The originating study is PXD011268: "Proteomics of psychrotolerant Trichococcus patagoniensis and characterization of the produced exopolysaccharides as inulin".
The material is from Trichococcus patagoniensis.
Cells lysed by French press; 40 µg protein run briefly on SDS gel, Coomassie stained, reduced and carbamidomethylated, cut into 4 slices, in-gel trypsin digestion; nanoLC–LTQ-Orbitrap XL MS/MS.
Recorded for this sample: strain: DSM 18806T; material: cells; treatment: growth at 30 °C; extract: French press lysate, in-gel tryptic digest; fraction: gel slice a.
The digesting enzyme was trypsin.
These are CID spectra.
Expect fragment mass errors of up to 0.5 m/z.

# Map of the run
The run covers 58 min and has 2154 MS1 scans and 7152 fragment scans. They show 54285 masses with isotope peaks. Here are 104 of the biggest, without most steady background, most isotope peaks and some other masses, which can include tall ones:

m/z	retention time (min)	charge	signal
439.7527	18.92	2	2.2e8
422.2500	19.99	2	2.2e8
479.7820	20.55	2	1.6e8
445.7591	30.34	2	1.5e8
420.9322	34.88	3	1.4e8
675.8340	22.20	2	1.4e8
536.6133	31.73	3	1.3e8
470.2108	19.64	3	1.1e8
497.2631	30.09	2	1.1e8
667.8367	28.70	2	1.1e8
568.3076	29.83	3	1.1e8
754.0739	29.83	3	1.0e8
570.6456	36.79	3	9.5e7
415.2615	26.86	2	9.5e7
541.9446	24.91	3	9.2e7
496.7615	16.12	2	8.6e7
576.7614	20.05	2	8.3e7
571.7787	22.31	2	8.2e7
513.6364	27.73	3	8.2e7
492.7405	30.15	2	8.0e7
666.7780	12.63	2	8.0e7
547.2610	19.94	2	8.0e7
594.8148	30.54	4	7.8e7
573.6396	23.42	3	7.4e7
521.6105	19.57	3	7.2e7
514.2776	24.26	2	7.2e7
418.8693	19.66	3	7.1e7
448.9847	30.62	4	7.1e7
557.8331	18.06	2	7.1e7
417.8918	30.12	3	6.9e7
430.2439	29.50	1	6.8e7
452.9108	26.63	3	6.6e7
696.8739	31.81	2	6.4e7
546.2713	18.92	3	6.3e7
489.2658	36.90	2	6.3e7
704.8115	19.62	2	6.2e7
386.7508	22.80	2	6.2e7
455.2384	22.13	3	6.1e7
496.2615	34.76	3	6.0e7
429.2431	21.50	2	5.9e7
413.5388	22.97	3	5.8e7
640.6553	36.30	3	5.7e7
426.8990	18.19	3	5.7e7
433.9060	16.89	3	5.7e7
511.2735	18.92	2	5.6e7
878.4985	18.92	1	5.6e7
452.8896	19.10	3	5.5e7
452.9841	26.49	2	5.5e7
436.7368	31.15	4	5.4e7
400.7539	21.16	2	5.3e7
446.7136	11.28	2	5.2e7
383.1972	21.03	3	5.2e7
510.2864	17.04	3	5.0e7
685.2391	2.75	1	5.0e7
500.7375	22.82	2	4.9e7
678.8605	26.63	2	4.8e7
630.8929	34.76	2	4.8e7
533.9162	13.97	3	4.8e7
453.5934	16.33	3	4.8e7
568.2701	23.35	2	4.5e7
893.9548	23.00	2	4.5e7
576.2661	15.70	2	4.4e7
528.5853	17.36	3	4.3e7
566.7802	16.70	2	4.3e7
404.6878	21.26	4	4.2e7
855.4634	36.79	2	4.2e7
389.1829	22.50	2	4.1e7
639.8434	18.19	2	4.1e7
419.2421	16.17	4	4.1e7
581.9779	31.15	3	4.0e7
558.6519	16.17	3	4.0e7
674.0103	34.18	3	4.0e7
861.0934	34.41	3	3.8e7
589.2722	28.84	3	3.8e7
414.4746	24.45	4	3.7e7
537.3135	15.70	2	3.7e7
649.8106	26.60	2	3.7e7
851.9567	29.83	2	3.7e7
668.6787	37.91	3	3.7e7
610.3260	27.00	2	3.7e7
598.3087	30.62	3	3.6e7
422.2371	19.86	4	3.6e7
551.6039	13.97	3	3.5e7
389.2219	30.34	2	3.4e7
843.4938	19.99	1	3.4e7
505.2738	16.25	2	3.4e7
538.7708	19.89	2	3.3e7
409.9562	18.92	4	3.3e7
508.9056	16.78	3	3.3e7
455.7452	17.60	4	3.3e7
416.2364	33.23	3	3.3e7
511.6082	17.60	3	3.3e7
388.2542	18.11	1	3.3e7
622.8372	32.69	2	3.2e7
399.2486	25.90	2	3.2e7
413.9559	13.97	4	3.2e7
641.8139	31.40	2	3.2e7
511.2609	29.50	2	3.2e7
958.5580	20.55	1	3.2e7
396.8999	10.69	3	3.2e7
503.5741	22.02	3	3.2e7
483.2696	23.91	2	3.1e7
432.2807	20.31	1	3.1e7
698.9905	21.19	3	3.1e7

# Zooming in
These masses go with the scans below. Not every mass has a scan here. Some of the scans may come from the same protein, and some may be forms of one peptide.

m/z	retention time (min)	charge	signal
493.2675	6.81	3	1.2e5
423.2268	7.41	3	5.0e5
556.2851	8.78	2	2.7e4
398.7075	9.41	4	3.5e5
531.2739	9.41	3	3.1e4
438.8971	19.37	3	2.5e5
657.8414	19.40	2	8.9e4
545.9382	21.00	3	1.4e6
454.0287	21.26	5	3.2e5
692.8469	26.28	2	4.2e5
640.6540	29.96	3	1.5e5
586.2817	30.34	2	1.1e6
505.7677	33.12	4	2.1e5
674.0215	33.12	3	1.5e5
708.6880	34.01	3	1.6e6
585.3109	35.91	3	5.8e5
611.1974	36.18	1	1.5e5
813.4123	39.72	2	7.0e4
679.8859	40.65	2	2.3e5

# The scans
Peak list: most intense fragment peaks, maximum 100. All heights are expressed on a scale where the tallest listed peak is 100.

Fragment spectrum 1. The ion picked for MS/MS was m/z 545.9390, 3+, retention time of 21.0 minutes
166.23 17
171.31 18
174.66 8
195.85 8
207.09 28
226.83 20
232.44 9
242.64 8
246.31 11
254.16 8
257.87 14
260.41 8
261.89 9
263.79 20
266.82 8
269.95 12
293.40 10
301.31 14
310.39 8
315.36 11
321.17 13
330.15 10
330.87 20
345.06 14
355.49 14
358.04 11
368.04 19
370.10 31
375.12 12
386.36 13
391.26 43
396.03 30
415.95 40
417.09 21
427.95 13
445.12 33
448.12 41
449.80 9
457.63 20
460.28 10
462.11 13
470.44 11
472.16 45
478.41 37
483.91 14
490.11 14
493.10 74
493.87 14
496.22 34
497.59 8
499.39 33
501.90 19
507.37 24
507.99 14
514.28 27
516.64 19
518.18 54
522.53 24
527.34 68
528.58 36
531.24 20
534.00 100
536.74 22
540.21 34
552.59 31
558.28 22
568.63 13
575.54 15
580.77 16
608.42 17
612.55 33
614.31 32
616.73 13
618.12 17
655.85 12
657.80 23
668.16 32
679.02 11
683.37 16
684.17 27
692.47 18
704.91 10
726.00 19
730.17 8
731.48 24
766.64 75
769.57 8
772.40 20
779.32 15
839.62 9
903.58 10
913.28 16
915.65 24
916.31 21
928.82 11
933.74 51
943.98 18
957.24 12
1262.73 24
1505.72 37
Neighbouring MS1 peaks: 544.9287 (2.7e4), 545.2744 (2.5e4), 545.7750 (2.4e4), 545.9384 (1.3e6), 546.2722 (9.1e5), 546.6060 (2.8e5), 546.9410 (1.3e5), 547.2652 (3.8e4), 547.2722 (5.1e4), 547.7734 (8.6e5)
Suggested sequence: not identified

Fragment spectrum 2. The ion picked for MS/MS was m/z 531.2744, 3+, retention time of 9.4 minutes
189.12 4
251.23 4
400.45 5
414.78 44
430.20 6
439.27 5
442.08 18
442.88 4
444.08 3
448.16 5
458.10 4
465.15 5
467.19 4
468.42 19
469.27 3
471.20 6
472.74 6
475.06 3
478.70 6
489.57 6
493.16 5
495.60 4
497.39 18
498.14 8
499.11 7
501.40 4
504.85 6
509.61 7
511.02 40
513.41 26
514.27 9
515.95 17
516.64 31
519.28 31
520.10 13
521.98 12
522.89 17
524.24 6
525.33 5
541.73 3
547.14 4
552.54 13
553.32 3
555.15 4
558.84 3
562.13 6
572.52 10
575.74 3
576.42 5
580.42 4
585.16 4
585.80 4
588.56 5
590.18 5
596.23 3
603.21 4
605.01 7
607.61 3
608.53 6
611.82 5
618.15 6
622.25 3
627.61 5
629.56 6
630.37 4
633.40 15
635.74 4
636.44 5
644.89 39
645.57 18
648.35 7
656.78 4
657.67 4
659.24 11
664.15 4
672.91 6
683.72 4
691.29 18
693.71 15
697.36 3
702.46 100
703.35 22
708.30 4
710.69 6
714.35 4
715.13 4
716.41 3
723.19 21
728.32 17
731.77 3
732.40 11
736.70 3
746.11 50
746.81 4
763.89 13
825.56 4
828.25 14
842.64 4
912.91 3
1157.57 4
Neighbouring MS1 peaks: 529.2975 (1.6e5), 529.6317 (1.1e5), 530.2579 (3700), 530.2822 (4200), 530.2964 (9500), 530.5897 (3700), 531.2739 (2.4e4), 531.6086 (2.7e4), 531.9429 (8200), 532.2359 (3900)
Suggested sequence: TSDGKFKHENISTK (0.99)
What each peak is: [(189.12, "b2"), (414.78, "y7^2"), (448.16, "y4"), (515.95, "b9^2"), (552.54, "y9^2"), (644.89, "y11^2"), (691.29, "y6"), (693.71, "y12-18^2 or y12-17^2"), (702.46, "y12^2"), (723.19, "b13^2"), (746.11, "y13^2"), (828.25, "y7")]

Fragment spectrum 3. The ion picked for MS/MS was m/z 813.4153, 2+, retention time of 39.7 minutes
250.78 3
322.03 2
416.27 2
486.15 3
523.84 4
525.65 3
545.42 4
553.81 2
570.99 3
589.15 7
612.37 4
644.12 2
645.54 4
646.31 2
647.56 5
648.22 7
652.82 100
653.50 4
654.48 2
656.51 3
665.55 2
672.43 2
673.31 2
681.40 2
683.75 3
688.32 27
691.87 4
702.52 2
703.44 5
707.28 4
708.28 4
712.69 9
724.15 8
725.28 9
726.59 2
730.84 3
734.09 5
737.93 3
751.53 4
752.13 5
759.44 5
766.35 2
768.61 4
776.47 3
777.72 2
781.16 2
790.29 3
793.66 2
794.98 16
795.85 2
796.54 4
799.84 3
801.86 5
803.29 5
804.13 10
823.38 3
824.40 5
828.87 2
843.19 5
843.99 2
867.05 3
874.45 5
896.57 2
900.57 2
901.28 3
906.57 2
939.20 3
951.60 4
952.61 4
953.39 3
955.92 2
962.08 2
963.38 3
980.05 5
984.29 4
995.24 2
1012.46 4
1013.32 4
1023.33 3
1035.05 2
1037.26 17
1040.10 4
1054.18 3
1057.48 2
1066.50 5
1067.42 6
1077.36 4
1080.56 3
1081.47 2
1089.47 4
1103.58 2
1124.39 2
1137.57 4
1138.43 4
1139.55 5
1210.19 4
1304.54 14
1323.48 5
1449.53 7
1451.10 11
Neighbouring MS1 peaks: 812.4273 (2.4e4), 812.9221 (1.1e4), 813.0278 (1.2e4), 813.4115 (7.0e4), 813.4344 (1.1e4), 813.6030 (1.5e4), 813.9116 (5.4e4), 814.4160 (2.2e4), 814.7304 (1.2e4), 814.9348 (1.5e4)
Suggested sequence: SYAPGLYDLTELQR (0.99)
What each peak is: [(322.03, "b3"), (416.27, "y3"), (589.15, "b6"), (652.82, "y11^2"), (688.32, "y12^2"), (752.13, "b7"), (759.44, "y6"), (804.13, "prec-18^2"), (874.45, "y7"), (1037.26, "y8"), (1304.54, "y11"), (1323.48, "b12")]

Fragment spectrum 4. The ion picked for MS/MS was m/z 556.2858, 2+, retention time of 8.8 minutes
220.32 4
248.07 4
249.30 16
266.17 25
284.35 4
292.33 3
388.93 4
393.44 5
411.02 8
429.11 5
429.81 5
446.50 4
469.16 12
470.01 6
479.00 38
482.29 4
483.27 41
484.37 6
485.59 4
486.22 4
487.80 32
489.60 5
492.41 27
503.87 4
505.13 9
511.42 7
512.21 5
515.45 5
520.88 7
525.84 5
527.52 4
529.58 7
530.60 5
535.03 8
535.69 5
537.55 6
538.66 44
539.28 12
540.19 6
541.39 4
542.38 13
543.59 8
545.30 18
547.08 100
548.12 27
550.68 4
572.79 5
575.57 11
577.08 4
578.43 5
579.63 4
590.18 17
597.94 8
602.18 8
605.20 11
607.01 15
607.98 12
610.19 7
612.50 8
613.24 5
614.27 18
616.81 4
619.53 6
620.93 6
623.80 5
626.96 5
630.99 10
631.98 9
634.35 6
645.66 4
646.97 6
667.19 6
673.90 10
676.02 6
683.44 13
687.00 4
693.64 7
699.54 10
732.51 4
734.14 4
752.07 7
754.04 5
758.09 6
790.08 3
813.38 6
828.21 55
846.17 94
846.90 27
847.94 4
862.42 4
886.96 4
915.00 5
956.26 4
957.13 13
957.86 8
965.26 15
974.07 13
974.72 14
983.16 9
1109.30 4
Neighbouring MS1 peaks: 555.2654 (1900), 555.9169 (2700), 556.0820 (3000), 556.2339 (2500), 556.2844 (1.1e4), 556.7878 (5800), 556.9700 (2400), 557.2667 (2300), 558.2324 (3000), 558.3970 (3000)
Suggested sequence: HQYATNLHK (0.99)
What each peak is: [(248.07, "b2-18"), (266.17, "b2 or y2-18"), (411.02, "b3-18"), (429.11, "b3"), (483.27, "b8^2 or b4-17"), (487.80, "y8^2"), (547.08, "prec-18^2"), (683.44, "y6"), (828.21, "b7"), (846.17, "y7"), (965.26, "b8")]

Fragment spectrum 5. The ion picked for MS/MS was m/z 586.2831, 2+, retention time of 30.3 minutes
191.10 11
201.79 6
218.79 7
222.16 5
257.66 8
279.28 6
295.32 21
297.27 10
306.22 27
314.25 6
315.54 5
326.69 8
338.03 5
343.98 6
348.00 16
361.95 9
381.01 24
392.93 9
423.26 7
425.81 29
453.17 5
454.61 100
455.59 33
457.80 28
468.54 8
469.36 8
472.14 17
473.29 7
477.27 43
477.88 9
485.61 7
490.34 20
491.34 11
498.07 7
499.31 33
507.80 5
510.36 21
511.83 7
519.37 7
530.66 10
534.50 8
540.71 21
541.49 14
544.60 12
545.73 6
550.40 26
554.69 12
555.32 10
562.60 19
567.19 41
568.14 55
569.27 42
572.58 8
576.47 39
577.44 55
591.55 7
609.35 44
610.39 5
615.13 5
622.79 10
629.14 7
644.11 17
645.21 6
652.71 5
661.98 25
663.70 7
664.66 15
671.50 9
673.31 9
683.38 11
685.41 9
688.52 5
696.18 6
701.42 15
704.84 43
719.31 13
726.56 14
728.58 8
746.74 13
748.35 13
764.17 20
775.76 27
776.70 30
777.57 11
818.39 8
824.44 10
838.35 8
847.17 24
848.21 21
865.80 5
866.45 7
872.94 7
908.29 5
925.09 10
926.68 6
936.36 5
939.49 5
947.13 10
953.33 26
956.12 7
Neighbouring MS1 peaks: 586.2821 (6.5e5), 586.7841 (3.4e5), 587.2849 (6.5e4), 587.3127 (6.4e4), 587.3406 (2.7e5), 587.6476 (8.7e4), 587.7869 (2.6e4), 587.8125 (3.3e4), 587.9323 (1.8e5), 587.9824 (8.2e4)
Suggested sequence: AFEQSVGFMR (0.99)
What each peak is: [(191.10, "a2"), (306.22, "y2"), (348.00, "b3"), (453.17, "y3"), (477.27, "y8^2"), (510.36, "y4"), (577.44, "prec-18^2"), (609.35, "y5"), (610.39, "y5 13C"), (701.42, "b7-18"), (719.31, "b7"), (824.44, "y7"), (866.45, "b8"), (936.36, "y8-17"), (953.33, "y8")]

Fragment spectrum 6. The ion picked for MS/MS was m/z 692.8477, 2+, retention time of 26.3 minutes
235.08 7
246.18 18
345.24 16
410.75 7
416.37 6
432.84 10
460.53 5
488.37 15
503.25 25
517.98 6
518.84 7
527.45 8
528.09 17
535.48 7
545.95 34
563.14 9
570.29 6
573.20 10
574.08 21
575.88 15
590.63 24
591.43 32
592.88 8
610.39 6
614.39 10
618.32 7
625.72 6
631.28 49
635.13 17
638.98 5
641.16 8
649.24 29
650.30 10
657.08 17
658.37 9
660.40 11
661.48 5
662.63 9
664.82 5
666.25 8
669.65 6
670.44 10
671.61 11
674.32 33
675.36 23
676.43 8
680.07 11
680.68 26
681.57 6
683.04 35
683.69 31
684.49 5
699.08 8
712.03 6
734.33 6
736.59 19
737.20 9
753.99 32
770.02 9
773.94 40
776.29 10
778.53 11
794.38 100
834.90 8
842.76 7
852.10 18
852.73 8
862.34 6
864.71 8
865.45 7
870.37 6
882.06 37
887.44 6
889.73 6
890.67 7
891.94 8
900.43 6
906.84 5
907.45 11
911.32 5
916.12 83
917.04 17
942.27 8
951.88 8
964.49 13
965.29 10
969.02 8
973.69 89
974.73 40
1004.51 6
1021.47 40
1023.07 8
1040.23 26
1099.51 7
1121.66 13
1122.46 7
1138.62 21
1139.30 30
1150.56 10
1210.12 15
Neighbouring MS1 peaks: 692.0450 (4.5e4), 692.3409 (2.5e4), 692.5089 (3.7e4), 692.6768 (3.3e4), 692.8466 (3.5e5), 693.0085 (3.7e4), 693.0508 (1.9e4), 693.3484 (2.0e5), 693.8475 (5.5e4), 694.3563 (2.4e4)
Suggested sequence: AYENLYQSAVAR (0.99)
What each peak is: [(235.08, "b2"), (246.18, "y2"), (345.24, "y3"), (416.37, "y4"), (503.25, "y5"), (563.14, "a5"), (573.20, "b5-18"), (574.08, "b5-17"), (575.88, "y10^2"), (591.43, "b5"), (631.28, "y6"), (683.69, "prec-18^2"), (737.20, "b6-17"), (776.29, "y7-18"), (794.38, "y7"), (865.45, "b7-17"), (907.45, "y8"), (1004.51, "y9-17"), (1021.47, "y9"), (1040.23, "b9"), (1139.30, "b10"), (1150.56, "y10")]

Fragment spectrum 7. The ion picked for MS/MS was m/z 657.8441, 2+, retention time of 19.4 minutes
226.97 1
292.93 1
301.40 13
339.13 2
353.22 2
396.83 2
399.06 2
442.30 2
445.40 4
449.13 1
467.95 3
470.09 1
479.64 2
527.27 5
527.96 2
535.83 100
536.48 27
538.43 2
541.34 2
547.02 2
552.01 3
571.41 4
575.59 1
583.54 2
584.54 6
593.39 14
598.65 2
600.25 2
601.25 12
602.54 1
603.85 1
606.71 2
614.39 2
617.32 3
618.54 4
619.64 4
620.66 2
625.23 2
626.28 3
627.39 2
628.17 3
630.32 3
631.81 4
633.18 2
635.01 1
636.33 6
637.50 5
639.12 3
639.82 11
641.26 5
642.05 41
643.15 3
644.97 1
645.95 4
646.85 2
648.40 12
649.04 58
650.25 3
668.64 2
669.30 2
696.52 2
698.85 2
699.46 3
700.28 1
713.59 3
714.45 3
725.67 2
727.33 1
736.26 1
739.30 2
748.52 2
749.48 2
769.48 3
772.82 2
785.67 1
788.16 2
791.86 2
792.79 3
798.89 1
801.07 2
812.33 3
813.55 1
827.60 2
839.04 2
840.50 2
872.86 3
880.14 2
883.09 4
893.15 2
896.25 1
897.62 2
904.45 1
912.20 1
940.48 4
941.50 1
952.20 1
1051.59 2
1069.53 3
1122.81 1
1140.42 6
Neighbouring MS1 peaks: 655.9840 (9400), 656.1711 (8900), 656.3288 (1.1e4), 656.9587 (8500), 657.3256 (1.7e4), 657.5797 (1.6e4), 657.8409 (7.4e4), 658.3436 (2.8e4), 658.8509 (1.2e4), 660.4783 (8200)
Suggested sequence: EDLGALDRAQAR (0.99)
What each peak is: [(535.83, "y10^2"), (593.39, "y11^2"), (601.25, "y5"), (649.04, "prec-18^2"), (812.33, "y7-17"), (940.48, "y9-17"), (1069.53, "b10"), (1140.42, "b11")]

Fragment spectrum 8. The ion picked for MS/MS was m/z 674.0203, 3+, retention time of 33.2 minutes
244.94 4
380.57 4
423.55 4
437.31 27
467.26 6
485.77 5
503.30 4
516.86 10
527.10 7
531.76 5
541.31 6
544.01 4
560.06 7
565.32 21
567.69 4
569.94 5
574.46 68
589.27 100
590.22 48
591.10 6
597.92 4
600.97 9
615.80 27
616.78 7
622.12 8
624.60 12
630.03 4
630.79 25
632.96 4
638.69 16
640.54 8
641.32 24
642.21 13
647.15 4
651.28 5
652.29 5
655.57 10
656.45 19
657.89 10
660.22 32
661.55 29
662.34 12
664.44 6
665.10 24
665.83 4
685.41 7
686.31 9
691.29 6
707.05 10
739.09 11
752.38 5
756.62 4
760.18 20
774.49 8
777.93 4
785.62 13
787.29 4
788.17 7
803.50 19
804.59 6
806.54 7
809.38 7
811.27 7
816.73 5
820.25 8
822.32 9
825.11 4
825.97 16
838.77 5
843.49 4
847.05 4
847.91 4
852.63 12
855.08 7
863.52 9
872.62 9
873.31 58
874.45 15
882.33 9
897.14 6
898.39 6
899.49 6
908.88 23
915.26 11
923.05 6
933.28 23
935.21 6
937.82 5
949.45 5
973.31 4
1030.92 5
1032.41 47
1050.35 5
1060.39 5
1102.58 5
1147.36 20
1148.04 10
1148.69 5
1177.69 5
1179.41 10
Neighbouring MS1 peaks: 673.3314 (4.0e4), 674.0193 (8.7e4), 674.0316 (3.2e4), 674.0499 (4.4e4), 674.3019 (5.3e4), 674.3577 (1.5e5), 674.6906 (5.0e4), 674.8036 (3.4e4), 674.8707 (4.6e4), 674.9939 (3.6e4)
Suggested sequence: VSDHHAIIPTEEFVQIGK (0.99)
What each peak is: [(437.31, "b8^2"), (485.77, "b9^2"), (516.86, "y9-18^2"), (565.32, "y10-18^2"), (574.46, "y10^2"), (600.97, "b11^2"), (630.79, "y11^2"), (647.15, "b6"), (656.45, "b12-18^2"), (665.10, "b12^2"), (691.29, "y6"), (739.09, "b13^2"), (760.18, "b7"), (820.25, "y7"), (852.63, "b15^2"), (873.31, "b8"), (874.45, "b8 13C"), (949.45, "y8"), (1050.35, "y9"), (1147.36, "y10")]

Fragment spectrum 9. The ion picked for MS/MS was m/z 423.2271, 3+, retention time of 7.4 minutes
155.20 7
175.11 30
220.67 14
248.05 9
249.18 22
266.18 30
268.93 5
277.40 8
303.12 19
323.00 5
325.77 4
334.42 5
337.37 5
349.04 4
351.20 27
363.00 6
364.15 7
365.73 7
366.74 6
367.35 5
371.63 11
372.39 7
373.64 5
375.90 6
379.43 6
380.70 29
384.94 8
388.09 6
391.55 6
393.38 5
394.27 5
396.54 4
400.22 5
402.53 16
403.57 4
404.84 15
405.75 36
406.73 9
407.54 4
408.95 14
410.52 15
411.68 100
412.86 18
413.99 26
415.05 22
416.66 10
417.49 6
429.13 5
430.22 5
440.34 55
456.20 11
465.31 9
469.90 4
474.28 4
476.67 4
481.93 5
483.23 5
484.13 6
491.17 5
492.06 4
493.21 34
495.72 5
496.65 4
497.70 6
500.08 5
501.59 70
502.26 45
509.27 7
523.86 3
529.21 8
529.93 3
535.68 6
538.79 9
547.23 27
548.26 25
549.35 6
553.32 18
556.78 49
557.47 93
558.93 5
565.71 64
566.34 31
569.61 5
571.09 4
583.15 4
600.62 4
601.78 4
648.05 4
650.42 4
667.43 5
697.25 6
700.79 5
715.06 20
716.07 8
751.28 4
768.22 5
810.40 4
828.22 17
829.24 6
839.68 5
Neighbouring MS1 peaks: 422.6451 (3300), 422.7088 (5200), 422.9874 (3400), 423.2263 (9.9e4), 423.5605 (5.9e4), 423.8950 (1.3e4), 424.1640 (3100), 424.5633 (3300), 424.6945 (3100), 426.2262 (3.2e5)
Compared with scan 4, the neutral mass is about 156.10 Da heavier. Shared peaks include that scan's b3 and b7. Shifted by that mass, divided by the ion's charge: that scan's y8^2 to 565.71 (y9^2 here).
Suggested sequence: HQYATNLHKR (0.99)
What each peak is: [(175.11, "y1"), (220.67, "y3^2"), (248.05, "b2-18"), (266.18, "b2"), (277.40, "y4^2"), (303.12, "y2"), (405.75, "b7-18^2"), (429.13, "b3"), (440.34, "y3"), (501.59, "y8^2"), (547.23, "b9^2"), (553.32, "y4"), (565.71, "y9^2"), (667.43, "y5"), (828.22, "b7"), (829.24, "b7 13C")]

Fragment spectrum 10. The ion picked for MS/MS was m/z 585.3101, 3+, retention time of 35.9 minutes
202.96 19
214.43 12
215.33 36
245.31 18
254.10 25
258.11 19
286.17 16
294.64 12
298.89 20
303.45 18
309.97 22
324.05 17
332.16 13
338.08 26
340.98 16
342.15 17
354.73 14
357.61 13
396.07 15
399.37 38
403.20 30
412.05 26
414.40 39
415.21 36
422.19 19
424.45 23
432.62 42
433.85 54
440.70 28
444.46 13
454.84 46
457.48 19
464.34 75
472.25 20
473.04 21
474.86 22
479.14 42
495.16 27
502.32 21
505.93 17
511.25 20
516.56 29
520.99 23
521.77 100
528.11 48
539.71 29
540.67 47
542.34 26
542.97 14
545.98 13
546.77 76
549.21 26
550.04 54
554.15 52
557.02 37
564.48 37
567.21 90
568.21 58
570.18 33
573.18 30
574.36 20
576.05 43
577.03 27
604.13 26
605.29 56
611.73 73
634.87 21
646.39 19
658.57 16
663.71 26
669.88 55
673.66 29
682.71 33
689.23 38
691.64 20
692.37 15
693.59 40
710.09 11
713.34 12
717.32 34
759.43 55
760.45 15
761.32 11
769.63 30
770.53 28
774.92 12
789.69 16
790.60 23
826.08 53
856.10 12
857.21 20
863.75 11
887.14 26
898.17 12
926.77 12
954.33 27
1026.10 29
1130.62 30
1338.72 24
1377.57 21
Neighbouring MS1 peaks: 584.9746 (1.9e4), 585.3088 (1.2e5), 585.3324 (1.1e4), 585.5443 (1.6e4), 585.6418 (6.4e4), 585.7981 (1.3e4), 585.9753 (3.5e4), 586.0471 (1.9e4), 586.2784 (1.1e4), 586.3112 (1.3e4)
Suggested sequence: KSYAPGLYDLTELQR (0.99)
What each peak is: [(286.17, "y2-17"), (440.70, "b8^2"), (545.98, "b10-18^2"), (576.05, "y9^2"), (604.13, "b6 or y10^2"), (605.29, "b11^2"), (646.39, "y5"), (669.88, "b12^2"), (717.32, "b7"), (759.43, "y6"), (760.45, "y6 13C"), (790.60, "b14^2"), (1338.72, "b12")]

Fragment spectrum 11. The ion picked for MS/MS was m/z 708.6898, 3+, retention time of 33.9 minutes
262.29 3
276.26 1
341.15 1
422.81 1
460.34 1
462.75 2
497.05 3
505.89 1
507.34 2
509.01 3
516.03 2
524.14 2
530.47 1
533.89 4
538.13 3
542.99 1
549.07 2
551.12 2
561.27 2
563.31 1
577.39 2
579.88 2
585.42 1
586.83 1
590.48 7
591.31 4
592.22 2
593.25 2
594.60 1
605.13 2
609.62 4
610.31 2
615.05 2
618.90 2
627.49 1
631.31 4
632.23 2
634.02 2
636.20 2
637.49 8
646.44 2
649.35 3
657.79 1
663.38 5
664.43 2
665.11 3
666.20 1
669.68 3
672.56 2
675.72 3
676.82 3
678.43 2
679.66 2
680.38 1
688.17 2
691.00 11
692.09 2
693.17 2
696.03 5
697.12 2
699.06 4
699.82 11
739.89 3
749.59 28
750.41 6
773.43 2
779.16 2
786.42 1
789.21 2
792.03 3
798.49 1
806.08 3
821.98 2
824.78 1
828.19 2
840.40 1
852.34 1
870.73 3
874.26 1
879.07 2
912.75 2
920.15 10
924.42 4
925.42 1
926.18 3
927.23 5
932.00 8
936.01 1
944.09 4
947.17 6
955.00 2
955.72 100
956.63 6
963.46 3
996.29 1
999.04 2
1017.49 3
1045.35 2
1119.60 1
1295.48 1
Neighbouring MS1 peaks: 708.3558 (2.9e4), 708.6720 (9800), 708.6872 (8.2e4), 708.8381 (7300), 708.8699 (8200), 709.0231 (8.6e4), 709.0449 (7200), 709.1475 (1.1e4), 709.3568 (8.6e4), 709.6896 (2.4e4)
Suggested sequence: TIANNIVAFREENGAFDSR (0.99)
What each peak is: [(262.29, "y2"), (637.49, "y17^3"), (691.00, "y12-18^2"), (699.82, "y12^2"), (749.59, "y13^2"), (806.08, "y14^2"), (920.15, "y16^2"), (932.00, "b17^2"), (955.72, "y17^2")]

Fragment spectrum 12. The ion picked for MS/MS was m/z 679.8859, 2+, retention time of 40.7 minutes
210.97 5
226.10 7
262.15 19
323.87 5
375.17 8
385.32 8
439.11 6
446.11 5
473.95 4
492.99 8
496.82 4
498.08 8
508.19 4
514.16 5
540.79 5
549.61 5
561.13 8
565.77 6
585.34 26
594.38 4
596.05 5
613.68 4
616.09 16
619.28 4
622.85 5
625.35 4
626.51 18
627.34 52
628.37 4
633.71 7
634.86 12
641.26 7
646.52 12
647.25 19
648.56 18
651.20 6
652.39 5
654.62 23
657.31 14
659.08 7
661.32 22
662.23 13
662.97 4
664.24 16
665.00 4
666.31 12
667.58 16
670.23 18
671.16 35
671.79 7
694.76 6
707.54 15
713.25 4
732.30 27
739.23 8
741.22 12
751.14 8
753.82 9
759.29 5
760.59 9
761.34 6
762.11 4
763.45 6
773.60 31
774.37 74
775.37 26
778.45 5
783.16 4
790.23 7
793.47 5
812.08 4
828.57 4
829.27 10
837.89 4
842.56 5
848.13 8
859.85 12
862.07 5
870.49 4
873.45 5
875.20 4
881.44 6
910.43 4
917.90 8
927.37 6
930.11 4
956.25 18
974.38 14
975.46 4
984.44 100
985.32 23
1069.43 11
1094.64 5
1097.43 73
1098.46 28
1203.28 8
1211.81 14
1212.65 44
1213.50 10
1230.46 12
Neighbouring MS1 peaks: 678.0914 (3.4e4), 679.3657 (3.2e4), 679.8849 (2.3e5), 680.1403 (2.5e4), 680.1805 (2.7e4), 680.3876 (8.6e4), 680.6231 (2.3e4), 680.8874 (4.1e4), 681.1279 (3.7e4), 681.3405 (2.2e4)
Suggested sequence: RVEIEFPILDK (0.99)
What each peak is: [(262.15, "y2"), (375.17, "y3"), (385.32, "b3"), (498.08, "b4"), (585.34, "y5"), (627.34, "b5"), (628.37, "b5 13C"), (671.16, "prec-18^2"), (732.30, "y6"), (774.37, "b6"), (775.37, "b6 13C"), (974.38, "y8"), (975.46, "y8 13C"), (984.44, "b8"), (985.32, "b8 13C"), (1097.43, "b9"), (1098.46, "b9 13C"), (1212.65, "b10"), (1213.50, "b10 13C")]

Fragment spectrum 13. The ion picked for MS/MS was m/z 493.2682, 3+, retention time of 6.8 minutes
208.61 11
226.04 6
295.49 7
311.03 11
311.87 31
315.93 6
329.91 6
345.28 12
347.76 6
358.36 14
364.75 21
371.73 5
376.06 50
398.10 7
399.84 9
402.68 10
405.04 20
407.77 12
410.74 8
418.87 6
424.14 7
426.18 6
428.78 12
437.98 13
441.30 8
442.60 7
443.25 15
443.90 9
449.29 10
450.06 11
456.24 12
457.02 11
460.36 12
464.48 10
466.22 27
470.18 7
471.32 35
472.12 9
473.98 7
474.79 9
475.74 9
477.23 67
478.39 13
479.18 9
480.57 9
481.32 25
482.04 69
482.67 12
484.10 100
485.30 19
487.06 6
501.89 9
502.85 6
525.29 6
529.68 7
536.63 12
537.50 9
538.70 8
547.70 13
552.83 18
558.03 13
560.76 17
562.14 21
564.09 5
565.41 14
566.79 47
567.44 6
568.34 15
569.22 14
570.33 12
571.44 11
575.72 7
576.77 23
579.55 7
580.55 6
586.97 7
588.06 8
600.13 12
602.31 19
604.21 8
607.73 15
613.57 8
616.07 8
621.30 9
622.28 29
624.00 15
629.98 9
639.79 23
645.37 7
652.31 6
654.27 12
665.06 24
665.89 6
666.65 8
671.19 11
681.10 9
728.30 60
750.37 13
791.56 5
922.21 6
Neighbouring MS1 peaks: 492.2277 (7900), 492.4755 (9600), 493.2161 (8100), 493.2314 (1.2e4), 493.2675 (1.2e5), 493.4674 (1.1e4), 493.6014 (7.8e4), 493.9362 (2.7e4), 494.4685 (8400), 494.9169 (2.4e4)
Suggested sequence: HVRNDKPAVDAQK (0.95)
What each peak is: [(311.87, "b5^2"), (364.75, "y7^2"), (376.06, "b6^2"), (424.14, "b7^2"), (428.78, "y8^2"), (443.25, "y4-18"), (566.79, "b10^2"), (602.31, "b11^2"), (621.30, "y11^2"), (622.28, "b5"), (666.65, "b12^2"), (671.19, "y12^2"), (728.30, "y7"), (750.37, "b6")]

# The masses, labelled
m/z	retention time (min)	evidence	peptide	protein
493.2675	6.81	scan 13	HVRNDKPAVDAQK	ppk
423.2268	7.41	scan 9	HQYATNLHKR	S1 motif domain-containing protein (A0A2T5IMY0)
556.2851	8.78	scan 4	HQYATNLHK	S1 motif domain-containing protein (A0A2T5IMY0)
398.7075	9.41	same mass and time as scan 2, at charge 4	TSDGKFKHENISTK	topB
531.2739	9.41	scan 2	TSDGKFKHENISTK	topB
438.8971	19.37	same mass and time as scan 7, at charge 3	EDLGALDRAQAR	S1 motif domain-containing protein (A0A2T5IMY0)
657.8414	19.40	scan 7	EDLGALDRAQAR	S1 motif domain-containing protein (A0A2T5IMY0)
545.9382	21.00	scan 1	unknown	-
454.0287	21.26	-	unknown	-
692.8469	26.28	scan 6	AYENLYQSAVAR	topB
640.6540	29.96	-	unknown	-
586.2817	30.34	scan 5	AFEQSVGFMR	S1 motif domain-containing protein (A0A2T5IMY0)
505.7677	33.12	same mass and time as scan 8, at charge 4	VSDHHAIIPTEEFVQIGK	topB
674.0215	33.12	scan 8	VSDHHAIIPTEEFVQIGK	topB
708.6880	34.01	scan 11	TIANNIVAFREENGAFDSR	S1 motif domain-containing protein (A0A2T5IMY0)
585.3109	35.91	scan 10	KSYAPGLYDLTELQR	topB
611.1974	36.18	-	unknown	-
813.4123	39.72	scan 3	SYAPGLYDLTELQR	topB
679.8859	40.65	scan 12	RVEIEFPILDK	ppk

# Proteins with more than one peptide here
- Scans 2, 3, 6, 8 and 10: 5 peptides of DNA topoisomerase 3 (topB, A0A2T5ICN5). These scans cover residues 152-163, 268-282, 363-380 and 600-613 of its 731 residues.
- Scans 4, 5, 7, 9 and 11: 5 peptides of S1 motif domain-containing protein (C8U37_10567, A0A2T5IMY0). These scans cover residues 64-73, 514-532, 545-554 and 596-607 of its 725 residues.
- Scans 12 and 13: 2 peptides of Polyphosphate kinase (ppk, A0A2T5IBN3). These scans cover residues 629-639 and 670-682 of its 713 residues.